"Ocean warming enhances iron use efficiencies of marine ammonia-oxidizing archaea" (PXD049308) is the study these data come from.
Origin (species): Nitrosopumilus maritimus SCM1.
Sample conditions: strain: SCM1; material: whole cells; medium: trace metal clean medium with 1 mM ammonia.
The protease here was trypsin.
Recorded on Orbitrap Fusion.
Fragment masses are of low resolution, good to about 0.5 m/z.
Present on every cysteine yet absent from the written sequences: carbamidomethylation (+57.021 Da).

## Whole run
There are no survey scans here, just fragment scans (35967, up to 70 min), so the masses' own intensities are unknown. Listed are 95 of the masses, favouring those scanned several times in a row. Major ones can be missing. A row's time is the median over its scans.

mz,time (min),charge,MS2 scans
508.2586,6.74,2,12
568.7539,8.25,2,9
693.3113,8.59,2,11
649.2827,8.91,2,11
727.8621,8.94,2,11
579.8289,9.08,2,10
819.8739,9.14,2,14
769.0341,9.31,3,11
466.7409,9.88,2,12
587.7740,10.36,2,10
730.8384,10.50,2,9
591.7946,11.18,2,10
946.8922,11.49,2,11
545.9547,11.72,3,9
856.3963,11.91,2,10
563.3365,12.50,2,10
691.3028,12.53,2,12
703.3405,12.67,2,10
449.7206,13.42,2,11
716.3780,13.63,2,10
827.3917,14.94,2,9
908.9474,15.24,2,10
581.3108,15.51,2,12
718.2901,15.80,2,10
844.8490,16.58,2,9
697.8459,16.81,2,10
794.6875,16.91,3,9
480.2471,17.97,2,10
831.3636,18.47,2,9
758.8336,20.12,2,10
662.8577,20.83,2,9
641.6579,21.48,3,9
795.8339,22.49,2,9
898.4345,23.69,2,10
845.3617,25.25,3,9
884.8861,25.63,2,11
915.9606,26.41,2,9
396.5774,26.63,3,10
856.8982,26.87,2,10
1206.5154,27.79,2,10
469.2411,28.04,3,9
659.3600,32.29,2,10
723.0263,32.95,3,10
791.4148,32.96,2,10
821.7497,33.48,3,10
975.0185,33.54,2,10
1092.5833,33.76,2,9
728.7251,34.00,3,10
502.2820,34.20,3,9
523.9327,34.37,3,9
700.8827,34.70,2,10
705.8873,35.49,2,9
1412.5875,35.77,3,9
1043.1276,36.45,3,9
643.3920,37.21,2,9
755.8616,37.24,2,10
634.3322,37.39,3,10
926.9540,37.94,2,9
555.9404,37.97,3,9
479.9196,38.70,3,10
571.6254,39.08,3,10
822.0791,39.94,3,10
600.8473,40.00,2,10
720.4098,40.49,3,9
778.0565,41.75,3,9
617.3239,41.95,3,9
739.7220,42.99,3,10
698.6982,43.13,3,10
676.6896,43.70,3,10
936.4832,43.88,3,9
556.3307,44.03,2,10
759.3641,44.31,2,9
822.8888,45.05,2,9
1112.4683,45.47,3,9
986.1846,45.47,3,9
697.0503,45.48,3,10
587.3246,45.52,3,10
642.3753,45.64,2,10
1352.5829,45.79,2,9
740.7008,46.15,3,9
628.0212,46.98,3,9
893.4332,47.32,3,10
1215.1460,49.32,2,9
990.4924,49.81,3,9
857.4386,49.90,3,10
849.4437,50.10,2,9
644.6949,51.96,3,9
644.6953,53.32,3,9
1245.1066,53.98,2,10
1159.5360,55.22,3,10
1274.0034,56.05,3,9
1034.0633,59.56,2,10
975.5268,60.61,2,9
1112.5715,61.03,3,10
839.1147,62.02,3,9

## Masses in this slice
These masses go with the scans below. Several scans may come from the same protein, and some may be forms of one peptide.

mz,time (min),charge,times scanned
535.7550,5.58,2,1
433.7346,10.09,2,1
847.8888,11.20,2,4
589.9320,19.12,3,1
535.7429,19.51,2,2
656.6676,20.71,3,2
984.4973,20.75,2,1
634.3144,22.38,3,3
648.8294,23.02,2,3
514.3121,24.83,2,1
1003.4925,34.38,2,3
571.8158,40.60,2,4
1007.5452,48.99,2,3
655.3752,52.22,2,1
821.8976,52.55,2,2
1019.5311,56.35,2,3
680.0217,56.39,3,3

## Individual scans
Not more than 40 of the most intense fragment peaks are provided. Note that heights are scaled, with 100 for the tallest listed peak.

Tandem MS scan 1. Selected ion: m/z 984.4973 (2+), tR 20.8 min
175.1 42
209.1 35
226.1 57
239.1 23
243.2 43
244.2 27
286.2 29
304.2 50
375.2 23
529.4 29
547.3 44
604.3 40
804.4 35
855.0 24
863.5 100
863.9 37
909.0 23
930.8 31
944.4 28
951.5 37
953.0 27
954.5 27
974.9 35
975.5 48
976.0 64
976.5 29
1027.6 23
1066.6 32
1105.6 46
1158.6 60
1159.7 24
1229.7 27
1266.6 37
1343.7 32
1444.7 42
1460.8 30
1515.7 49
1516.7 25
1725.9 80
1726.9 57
Ion assignments: y3 at 375.2, y5 at 604.3, y7 at 804.4, y8 at 951.5, y9 at 1066.6, y10 at 1229.7, y11 at 1343.7, y12 at 1444.7, y13 at 1515.7, y15 at 1725.9, y15(2+) at 863.5, b2 at 243.2, b2-NH3 at 226.1, p-H2O(2+) at 975.5, y13+i at 1516.7, y15+i at 1726.9
Putative peptide: NKPIATNYDFSITQNNK
P(correct): 0.99
Source protein: Secreted periplasmic Zn-dependent protease (Nmar_1647, A9A1M8)

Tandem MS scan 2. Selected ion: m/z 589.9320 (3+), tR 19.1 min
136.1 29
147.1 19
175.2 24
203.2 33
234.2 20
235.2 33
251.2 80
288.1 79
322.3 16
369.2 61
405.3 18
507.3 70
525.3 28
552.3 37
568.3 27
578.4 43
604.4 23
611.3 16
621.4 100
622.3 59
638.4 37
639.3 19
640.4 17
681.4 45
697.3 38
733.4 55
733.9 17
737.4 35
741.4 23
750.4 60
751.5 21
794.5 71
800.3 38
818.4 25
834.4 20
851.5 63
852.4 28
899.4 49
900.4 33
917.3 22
Ion assignments: y1 at 175.2, y2 at 322.3, y4 at 507.3, y5 at 621.4, y6 at 750.4, y7 at 851.5, b7 at 818.4, b8 at 917.3, y5-NH3 at 604.4, y7-NH3 at 834.4, a2 at 251.2, Y immonium at 136.1, y6+i at 751.5, y7+i at 852.4
Putative peptide: DYPHMSSVTENGQFR
P(correct): 0.99
Source protein: Secreted periplasmic Zn-dependent protease (Nmar_1647, A9A1M8)

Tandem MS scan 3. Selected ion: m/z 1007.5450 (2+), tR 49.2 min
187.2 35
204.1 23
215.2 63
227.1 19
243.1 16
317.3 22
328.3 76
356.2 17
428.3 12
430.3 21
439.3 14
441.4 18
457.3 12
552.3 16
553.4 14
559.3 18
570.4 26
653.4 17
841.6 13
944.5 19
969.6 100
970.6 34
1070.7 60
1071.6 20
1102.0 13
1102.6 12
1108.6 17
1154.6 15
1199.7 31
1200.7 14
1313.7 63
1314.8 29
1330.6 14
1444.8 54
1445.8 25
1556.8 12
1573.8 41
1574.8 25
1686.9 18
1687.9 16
Ion assignments: y2 at 204.1, y3 at 317.3, y4 at 430.3, y5 at 559.3, y9 at 969.6, y10 at 1070.7, y11 at 1199.7, y12 at 1313.7, y13 at 1444.8, y14 at 1573.8, y15 at 1686.9, b2 at 215.2, b3 at 328.3, b4 at 441.4, b5 at 570.4, b8 at 944.5, b5-H2O at 552.3, a2 at 187.2, y14-NH3 or a14 at 1556.8, y9+i at 970.6, y10+i at 1071.6, y11+i at 1200.7, y12+i at 1314.8, y13+i at 1445.8, y14+i at 1574.8, y15+i at 1687.9
Putative peptide: TILLEMNETPEALEILGK
P(correct): 0.99
Source protein: ABC-type phosphate/phosphonate transport system periplasmic component-like protein (Nmar_0250, A9A318)

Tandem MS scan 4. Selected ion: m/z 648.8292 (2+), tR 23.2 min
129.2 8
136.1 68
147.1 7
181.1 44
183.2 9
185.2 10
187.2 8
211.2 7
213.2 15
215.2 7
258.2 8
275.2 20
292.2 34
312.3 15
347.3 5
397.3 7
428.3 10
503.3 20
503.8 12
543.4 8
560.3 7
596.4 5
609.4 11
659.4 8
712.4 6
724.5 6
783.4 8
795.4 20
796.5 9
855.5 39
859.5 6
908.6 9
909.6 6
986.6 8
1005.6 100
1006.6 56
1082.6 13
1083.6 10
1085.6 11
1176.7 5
Ion assignments: y1 at 147.1, y3 at 347.3, y5 at 609.4, y6 at 724.5, y7 at 795.4, y8 at 908.6, y9 at 1005.6, y9(2+) at 503.3, b2 at 292.2, y1-H2O at 129.2, y2-H2O at 258.2, y4-H2O at 428.3, b2-NH3 at 275.2, y7+i at 796.5, y8+i at 909.6, y9+i at 1006.6
Putative peptide: YQPLADYVAEK
P(correct): 0.99
Source protein: ABC-type phosphate/phosphonate transport system periplasmic component-like protein (Nmar_0250, A9A318)

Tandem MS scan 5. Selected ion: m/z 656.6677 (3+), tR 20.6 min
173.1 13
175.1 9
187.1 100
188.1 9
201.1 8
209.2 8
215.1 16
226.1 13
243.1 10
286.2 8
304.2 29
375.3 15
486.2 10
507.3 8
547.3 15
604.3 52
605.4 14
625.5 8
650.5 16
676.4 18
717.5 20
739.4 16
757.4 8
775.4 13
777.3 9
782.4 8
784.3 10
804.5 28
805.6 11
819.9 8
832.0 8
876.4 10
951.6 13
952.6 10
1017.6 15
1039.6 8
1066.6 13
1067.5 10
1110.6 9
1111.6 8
Same neutral mass as scan 1, at another charge and at about the same time. Shared peaks include scan 1's y3, y5, y7, y8 and y9.
Ion assignments: y3 at 375.3, y5 at 604.3, y6 at 717.5, y7 at 804.5, y8 at 951.6, y9 at 1066.6, b6 at 625.5, b7 at 739.4, b9 at 1017.6, y4-NH3 at 486.2, b2-NH3 at 226.1, b5-NH3 at 507.3, a2 at 215.1, b2 or y2-H2O at 243.1, y5+i at 605.4, y7+i at 805.6, y8+i at 952.6, y9+i at 1067.5
Putative peptide: NKPIATNYDFSITQNNK
P(correct): 0.99
Source protein: Secreted periplasmic Zn-dependent protease (Nmar_1647, A9A1M8)

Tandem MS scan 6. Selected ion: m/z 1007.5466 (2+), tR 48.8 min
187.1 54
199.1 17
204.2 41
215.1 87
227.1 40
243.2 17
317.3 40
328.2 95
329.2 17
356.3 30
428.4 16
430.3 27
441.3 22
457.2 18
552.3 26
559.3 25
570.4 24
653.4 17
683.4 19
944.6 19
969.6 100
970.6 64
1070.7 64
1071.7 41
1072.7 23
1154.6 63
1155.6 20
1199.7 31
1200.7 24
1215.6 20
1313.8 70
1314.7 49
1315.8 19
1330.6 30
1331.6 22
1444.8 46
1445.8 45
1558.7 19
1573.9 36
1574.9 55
The same precursor as scan 3 and at about the same time. Recurring here: that scan's y4, y5, y9, y10, y11, y12, y13 and y14.
Ion assignments: y2 at 204.2, y3 at 317.3, y4 at 430.3, y5 at 559.3, y9 at 969.6, y10 at 1070.7, y11 at 1199.7, y12 at 1313.8, y13 at 1444.8, y14 at 1573.9, b2 at 215.1, b3 at 328.2, b4 at 441.3, b5 at 570.4, b8 at 944.6, b5-H2O at 552.3, b6-H2O at 683.4, a2 at 187.1, y9+i at 970.6, y10+i at 1071.7, y11+i at 1200.7, y12+i at 1314.7, y13+i at 1445.8
Putative peptide: TILLEMNETPEALEILGK
P(correct): 0.99
Source protein: ABC-type phosphate/phosphonate transport system periplasmic component-like protein (Nmar_0250, A9A318)

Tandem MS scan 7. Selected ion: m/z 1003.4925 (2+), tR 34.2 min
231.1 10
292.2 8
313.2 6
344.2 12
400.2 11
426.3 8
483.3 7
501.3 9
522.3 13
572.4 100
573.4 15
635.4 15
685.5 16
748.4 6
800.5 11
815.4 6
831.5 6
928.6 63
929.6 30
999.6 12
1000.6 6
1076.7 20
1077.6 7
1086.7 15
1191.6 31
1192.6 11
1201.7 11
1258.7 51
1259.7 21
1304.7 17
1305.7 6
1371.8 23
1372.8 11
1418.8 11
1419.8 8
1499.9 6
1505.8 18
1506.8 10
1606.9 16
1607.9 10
Ion assignments: y5 at 572.4, y6 at 685.5, y7 at 800.5, y8 at 929.6, y9 at 1076.7, y10 at 1191.6, y11 at 1304.7, y12 at 1418.8, y13 at 1505.8, y14 at 1606.9, b5 at 400.2, b6 at 501.3, b9 at 815.4, b6-H2O at 483.3, y5+i at 573.4, y10+i at 1192.6, y11+i at 1305.7, y12+i at 1419.8, y13+i at 1506.8, y14+i at 1607.9
Putative peptide: GDVGATSNLDFEDIPTNIK
P(correct): 0.99
Source protein: ABC-type phosphate/phosphonate transport system periplasmic component-like protein (Nmar_0250, A9A318)

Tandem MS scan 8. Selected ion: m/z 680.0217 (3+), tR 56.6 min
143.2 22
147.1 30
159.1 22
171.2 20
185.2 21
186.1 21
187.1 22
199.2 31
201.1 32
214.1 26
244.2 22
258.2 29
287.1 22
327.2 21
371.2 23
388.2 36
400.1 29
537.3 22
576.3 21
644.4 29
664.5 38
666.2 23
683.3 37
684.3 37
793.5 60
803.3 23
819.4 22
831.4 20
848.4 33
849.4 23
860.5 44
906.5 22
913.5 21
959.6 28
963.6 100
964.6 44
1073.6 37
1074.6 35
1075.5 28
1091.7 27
Ion assignments: y1 at 147.1, y3 at 388.2, y5 at 664.5, y6 at 793.5, y7 at 906.5, y8 at 963.6, y9 at 1091.7, b7 at 848.4, y2-NH3 at 258.2, y9-H2O(2+) at 537.3, b6-H2O at 683.3, b7-NH3 at 831.4, a2 at 214.1, b7+i at 849.4, y8+i at 964.6
Putative peptide: QIDDQTFVQGLEYLIQK
P(correct): 0.99
Source protein: Secreted periplasmic Zn-dependent protease (Nmar_1647, A9A1M8)

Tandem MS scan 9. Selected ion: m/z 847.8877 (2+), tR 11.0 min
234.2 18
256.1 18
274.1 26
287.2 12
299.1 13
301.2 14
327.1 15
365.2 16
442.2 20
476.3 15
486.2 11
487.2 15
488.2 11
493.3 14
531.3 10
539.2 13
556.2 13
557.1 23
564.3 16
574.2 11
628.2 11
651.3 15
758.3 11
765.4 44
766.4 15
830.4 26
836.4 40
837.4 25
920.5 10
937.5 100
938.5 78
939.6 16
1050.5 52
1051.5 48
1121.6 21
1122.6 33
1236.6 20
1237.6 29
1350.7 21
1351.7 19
Ion assignments: y2 at 234.2, y3 at 365.2, y4 at 493.3, y5 at 564.3, y6 at 651.3, y7 at 765.4, y8 at 836.4, y9 at 937.5, y10 at 1050.5, y11 at 1121.6, y12 at 1236.6, y13 at 1350.7, b3 at 274.1, b6 at 574.2, b8 at 758.3, y4-NH3 at 476.3, y9-NH3 at 920.5, b3-H2O at 256.1, b4-H2O at 327.1, b5-NH3 at 442.2, b6-H2O at 556.2, b6-NH3 at 557.1, b7-NH3 at 628.2, y7+i at 766.4, y8+i at 837.4, y13+i at 1351.7
Putative peptide: GDTANDALTANSAQMSK
P(correct): 0.99
Source protein: Outer membrane protein (Nmar_1360, A9A2L7)

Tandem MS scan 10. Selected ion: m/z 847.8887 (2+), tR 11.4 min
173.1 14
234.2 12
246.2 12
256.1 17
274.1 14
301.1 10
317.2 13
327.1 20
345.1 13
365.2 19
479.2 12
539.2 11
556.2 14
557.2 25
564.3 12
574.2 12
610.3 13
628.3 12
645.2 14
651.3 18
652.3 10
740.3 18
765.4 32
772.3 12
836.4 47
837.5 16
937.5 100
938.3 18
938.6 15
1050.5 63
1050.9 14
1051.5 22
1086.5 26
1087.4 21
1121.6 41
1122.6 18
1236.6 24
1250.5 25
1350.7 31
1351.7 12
Same precursor as scan 9 and at about the same time. The peaks in common include scan 9's y6, y7, y8, y9, y10, y11, y12 and y13.
Ion assignments: y2 at 234.2, y3 at 365.2, y5 at 564.3, y6 at 651.3, y7 at 765.4, y8 at 836.4, y9 at 937.5, y10 at 1050.5, y11 at 1121.6, y12 at 1236.6, y13 at 1350.7, b2 at 173.1, b3 at 274.1, b4 at 345.1, b6 at 574.2, b7 at 645.2, b3-H2O at 256.1, b4-H2O at 327.1, b6-H2O at 556.2, b6-NH3 at 557.2, b7-NH3 at 628.3, b8-H2O at 740.3, a3 at 246.2, a4 at 317.2, y6+i at 652.3, y8+i at 837.5, y11+i at 1122.6, y13+i at 1351.7
Putative peptide: GDTANDALTANSAQMSK
P(correct): 0.99
Source protein: Outer membrane protein (Nmar_1360, A9A2L7)

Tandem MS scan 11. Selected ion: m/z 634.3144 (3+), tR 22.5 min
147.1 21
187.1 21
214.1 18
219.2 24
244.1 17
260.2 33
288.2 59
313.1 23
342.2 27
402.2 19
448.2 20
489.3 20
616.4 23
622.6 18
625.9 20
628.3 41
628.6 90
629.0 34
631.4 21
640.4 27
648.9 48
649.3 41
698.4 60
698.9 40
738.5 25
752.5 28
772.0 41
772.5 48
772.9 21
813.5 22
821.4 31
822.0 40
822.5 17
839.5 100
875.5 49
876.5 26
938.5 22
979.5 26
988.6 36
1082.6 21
Ion assignments: y1 at 147.1, y5 at 631.4, y7 at 875.5, y8 at 988.6, y11(2+) at 648.9, y12(2+) at 698.4, y13(2+) at 772.0, b3-NH3 at 342.2, b4-NH3 at 489.3, b8-H2O(2+) at 448.2, y2 or b2 at 260.2, y14(2+) or b14(2+) at 821.4, p-H2O(3+) at 628.6, y7+i at 876.5
Putative peptide: QMVFVGNHIEDQENLK
P(correct): 0.99
Source protein: ABC-type phosphate/phosphonate transport system periplasmic component-like protein (Nmar_0250, A9A318)

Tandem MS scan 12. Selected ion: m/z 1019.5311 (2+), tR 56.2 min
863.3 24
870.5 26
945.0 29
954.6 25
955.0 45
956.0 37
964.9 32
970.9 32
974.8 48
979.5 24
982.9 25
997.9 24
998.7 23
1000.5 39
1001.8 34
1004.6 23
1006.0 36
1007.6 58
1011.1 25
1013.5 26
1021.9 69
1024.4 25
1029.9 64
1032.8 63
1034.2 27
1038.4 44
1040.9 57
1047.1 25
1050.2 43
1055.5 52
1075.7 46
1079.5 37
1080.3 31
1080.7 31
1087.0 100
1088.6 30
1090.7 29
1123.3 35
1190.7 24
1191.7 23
Ion assignments: y10 at 1190.7, y10+i at 1191.7
Putative peptide: QIDDQTFVQGLEYLIQK
P(correct): 0.60
Source protein: Secreted periplasmic Zn-dependent protease (Nmar_1647, A9A1M8), if the peptide is right

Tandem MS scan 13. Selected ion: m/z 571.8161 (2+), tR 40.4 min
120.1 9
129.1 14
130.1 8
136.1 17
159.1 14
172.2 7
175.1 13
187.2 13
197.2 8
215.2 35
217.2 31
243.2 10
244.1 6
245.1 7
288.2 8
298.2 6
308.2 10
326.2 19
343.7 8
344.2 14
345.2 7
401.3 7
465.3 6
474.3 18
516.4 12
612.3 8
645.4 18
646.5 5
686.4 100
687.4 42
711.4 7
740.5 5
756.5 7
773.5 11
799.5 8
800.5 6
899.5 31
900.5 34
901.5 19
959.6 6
Ion assignments: y1 at 175.1, y2 at 288.2, y3 at 474.3, y5 at 686.4, y5(2+) at 343.7, y6 at 799.5, y7 at 900.5, b2 at 243.2, b3 at 344.2, b3-H2O at 326.2, a2 at 215.2, W immonium at 159.1, y5+i at 687.4, y7+i at 901.5
Putative peptide: EITIPDWIR
P(correct): 0.99
Source protein: Secreted periplasmic Zn-dependent protease (Nmar_1647, A9A1M8)

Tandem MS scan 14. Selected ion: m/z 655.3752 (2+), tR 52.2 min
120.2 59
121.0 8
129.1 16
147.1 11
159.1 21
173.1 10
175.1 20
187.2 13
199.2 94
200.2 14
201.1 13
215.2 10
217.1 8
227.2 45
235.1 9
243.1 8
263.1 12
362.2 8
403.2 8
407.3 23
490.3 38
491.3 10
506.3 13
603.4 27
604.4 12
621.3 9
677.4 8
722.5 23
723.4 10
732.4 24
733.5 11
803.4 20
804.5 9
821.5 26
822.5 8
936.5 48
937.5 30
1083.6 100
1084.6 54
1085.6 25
Ion assignments: y1 at 147.1, y3 at 407.3, y4 at 506.3, y5 at 621.3, y6 at 722.5, y7 at 821.5, y8 at 936.5, y9 at 1083.6, b2 at 227.2, y1-H2O at 129.1, y2-NH3 at 243.1, y5-H2O at 603.4, y7-H2O at 803.4, a2 at 199.2, F immonium at 120.2, y6+i at 723.4, y7+i at 822.5, y8+i at 937.5, y9+i at 1084.6
Putative peptide: ILFDVTDVFLK
P(correct): 0.99
Source protein: Secreted periplasmic Zn-dependent protease (Nmar_1647, A9A1M8)

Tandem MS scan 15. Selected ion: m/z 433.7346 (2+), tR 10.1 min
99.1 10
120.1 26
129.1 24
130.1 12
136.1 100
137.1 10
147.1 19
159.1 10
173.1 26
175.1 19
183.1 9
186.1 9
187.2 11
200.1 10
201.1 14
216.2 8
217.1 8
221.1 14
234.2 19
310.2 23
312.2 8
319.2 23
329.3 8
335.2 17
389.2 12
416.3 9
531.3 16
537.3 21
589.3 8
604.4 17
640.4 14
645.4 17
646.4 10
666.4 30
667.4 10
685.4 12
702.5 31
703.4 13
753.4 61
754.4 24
Ion assignments: y1 at 147.1, y2 at 310.2, y5 at 537.3, y6 at 666.4, y7 at 753.4, b2 at 201.1, y1-H2O at 129.1, b2-H2O at 183.1, b3-H2O at 312.2, a2 at 173.1, Y immonium at 136.1, y6+i at 667.4, y7+i at 754.4
Putative peptide: LSEGGLYK
P(correct): 0.99
Source protein: Secreted periplasmic Zn-dependent protease (Nmar_1647, A9A1M8)

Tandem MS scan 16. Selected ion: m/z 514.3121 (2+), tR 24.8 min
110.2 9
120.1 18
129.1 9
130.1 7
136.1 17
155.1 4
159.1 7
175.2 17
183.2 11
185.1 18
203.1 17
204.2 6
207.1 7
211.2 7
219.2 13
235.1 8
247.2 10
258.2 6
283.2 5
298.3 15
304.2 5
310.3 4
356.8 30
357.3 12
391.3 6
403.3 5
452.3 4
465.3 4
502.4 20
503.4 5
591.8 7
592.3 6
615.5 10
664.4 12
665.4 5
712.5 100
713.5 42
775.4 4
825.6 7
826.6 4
Ion assignments: y3 at 403.3, y4 at 502.4, y5 at 615.5, y6 at 712.5, y6(2+) at 356.8, b2 at 203.1, b2-H2O at 185.1, b3-H2O at 298.3, y1 or a2 at 175.2, y4+i at 503.4, y6+i at 713.5
Putative peptide: TTIPIVIDR
P(correct): 0.99
Source protein: Secreted periplasmic Zn-dependent protease (Nmar_1647, A9A1M8)

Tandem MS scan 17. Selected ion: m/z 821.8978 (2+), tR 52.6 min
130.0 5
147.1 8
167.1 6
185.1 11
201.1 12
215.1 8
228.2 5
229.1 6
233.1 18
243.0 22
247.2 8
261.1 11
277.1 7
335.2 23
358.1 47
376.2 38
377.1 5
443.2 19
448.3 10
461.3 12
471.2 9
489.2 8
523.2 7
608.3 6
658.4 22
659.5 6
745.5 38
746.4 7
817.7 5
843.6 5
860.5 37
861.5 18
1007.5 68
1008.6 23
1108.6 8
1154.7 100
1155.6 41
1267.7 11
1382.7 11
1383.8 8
Ion assignments: y1 at 147.1, y3 at 335.2, y4 at 448.3, y6 at 658.4, y7 at 745.5, y8 at 860.5, y9 at 1007.5, y10 at 1154.7, y11 at 1267.7, y12 at 1382.7, b2 at 261.1, b3 at 376.2, b4 at 489.2, y1-NH3 at 130.0, y8-NH3 at 843.6, b2-H2O at 243.0, b3-H2O at 358.1, b4-H2O at 471.2, a2 at 233.1, a4 at 461.3, a5 at 608.3, b3+i at 377.1, y6+i at 659.5, y7+i at 746.4, y8+i at 861.5, y9+i at 1008.6, y10+i at 1155.6, y12+i at 1383.8
Putative peptide: EMDIFFDSPLIGMK
P(correct): 0.99
Source protein: ABC-type phosphate/phosphonate transport system periplasmic component-like protein (Nmar_0250, A9A318)

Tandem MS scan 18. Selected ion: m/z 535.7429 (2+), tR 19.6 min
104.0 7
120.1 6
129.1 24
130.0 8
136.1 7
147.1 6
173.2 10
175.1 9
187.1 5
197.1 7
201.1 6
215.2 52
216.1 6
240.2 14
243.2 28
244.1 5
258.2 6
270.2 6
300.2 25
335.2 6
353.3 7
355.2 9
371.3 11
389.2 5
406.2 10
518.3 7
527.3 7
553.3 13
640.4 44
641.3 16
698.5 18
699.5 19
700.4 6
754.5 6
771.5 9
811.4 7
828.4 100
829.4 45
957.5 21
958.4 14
Ion assignments: y1 at 175.1, y2 at 335.2, y3 at 406.2, y4 at 553.3, y5 at 640.4, y6 at 771.5, y7 at 828.4, y8 at 957.5, b2 at 243.2, b3 at 300.2, b5 at 518.3, y3-NH3 at 389.2, y6-NH3 at 754.5, y7-NH3 at 811.4, a2 at 215.2, M immonium at 104.0, F immonium at 120.1, y5+i at 641.3, y7+i at 829.4, y8+i at 958.4
Putative peptide: LEGMSFACR
P(correct): 0.99
Source protein: Peptidase M50 (Nmar_0291, A9A403)

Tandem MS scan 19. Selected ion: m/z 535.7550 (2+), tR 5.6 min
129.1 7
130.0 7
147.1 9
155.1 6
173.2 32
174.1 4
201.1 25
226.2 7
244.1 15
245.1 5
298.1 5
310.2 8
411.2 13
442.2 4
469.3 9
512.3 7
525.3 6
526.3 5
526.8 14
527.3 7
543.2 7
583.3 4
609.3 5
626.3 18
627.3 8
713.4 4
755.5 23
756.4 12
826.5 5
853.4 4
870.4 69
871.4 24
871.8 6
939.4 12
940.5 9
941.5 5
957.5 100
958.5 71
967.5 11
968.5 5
Ion assignments: y1 at 147.1, y2 at 310.2, y3 at 411.2, y4 at 512.3, y5 at 626.3, y6 at 755.5, y7 at 870.4, y8 at 957.5, b2 at 201.1, y1-H2O at 129.1, y1-NH3 at 130.0, y5-NH3 at 609.3, y7-NH3 at 853.4, y8-H2O at 939.4, b3-H2O at 298.1, a2 at 173.2, p-H2O(2+) at 526.8, y5+i at 627.3, y6+i at 756.4, y7+i at 871.4, y8+i at 958.5
Putative peptide: LSDENTTYK
P(correct): 0.99
Source protein: ABC-type phosphate/phosphonate transport system periplasmic component-like protein (Nmar_0250, A9A318)

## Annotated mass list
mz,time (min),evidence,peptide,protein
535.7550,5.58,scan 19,LSDENTTYK,ABC-type phosphate/phosphonate transport system periplasmic component-like protein (A9A318)
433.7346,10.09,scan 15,LSEGGLYK,Secreted periplasmic Zn-dependent protease (A9A1M8)
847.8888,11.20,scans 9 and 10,GDTANDALTANSAQMSK,Outer membrane protein (A9A2L7)
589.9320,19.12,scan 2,DYPHMSSVTENGQFR,Secreted periplasmic Zn-dependent protease (A9A1M8)
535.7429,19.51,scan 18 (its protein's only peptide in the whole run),LEGMSFACR,Peptidase M50 (A9A403) (rests on one peptide)
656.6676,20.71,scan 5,NKPIATNYDFSITQNNK,Secreted periplasmic Zn-dependent protease (A9A1M8)
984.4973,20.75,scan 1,NKPIATNYDFSITQNNK,Secreted periplasmic Zn-dependent protease (A9A1M8)
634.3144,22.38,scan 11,QMVFVGNHIEDQENLK,ABC-type phosphate/phosphonate transport system periplasmic component-like protein (A9A318)
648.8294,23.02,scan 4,YQPLADYVAEK,ABC-type phosphate/phosphonate transport system periplasmic component-like protein (A9A318)
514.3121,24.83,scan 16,TTIPIVIDR,Secreted periplasmic Zn-dependent protease (A9A1M8)
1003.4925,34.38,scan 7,GDVGATSNLDFEDIPTNIK,ABC-type phosphate/phosphonate transport system periplasmic component-like protein (A9A318)
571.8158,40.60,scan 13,EITIPDWIR,Secreted periplasmic Zn-dependent protease (A9A1M8)
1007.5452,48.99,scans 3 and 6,TILLEMNETPEALEILGK,ABC-type phosphate/phosphonate transport system periplasmic component-like protein (A9A318)
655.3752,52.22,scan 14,ILFDVTDVFLK,Secreted periplasmic Zn-dependent protease (A9A1M8)
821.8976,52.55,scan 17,EMDIFFDSPLIGMK,ABC-type phosphate/phosphonate transport system periplasmic component-like protein (A9A318)
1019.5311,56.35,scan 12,QIDDQTFVQGLEYLIQK (uncertain),"Secreted periplasmic Zn-dependent protease (A9A1M8), if the peptide is right"
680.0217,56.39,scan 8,QIDDQTFVQGLEYLIQK,Secreted periplasmic Zn-dependent protease (A9A1M8)

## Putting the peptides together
- Scans 1, 2, 5, 8, 13, 14, 15 and 16: 7 peptides of Secreted periplasmic Zn-dependent protease (Nmar_1647, A9A1M8). These scans cover residues 157-164, 324-338, 356-383, 429-437, 443-451 and 510-526 of its 531 residues. Scan 12 may belong here too.
- Scans 3, 4, 6, 7, 11, 17 and 19: 6 peptides of ABC-type phosphate/phosphonate transport system periplasmic component-like protein (Nmar_0250, A9A318). These scans cover residues 69-88, 108-121, 216-234 and 249-282 of its 309 residues.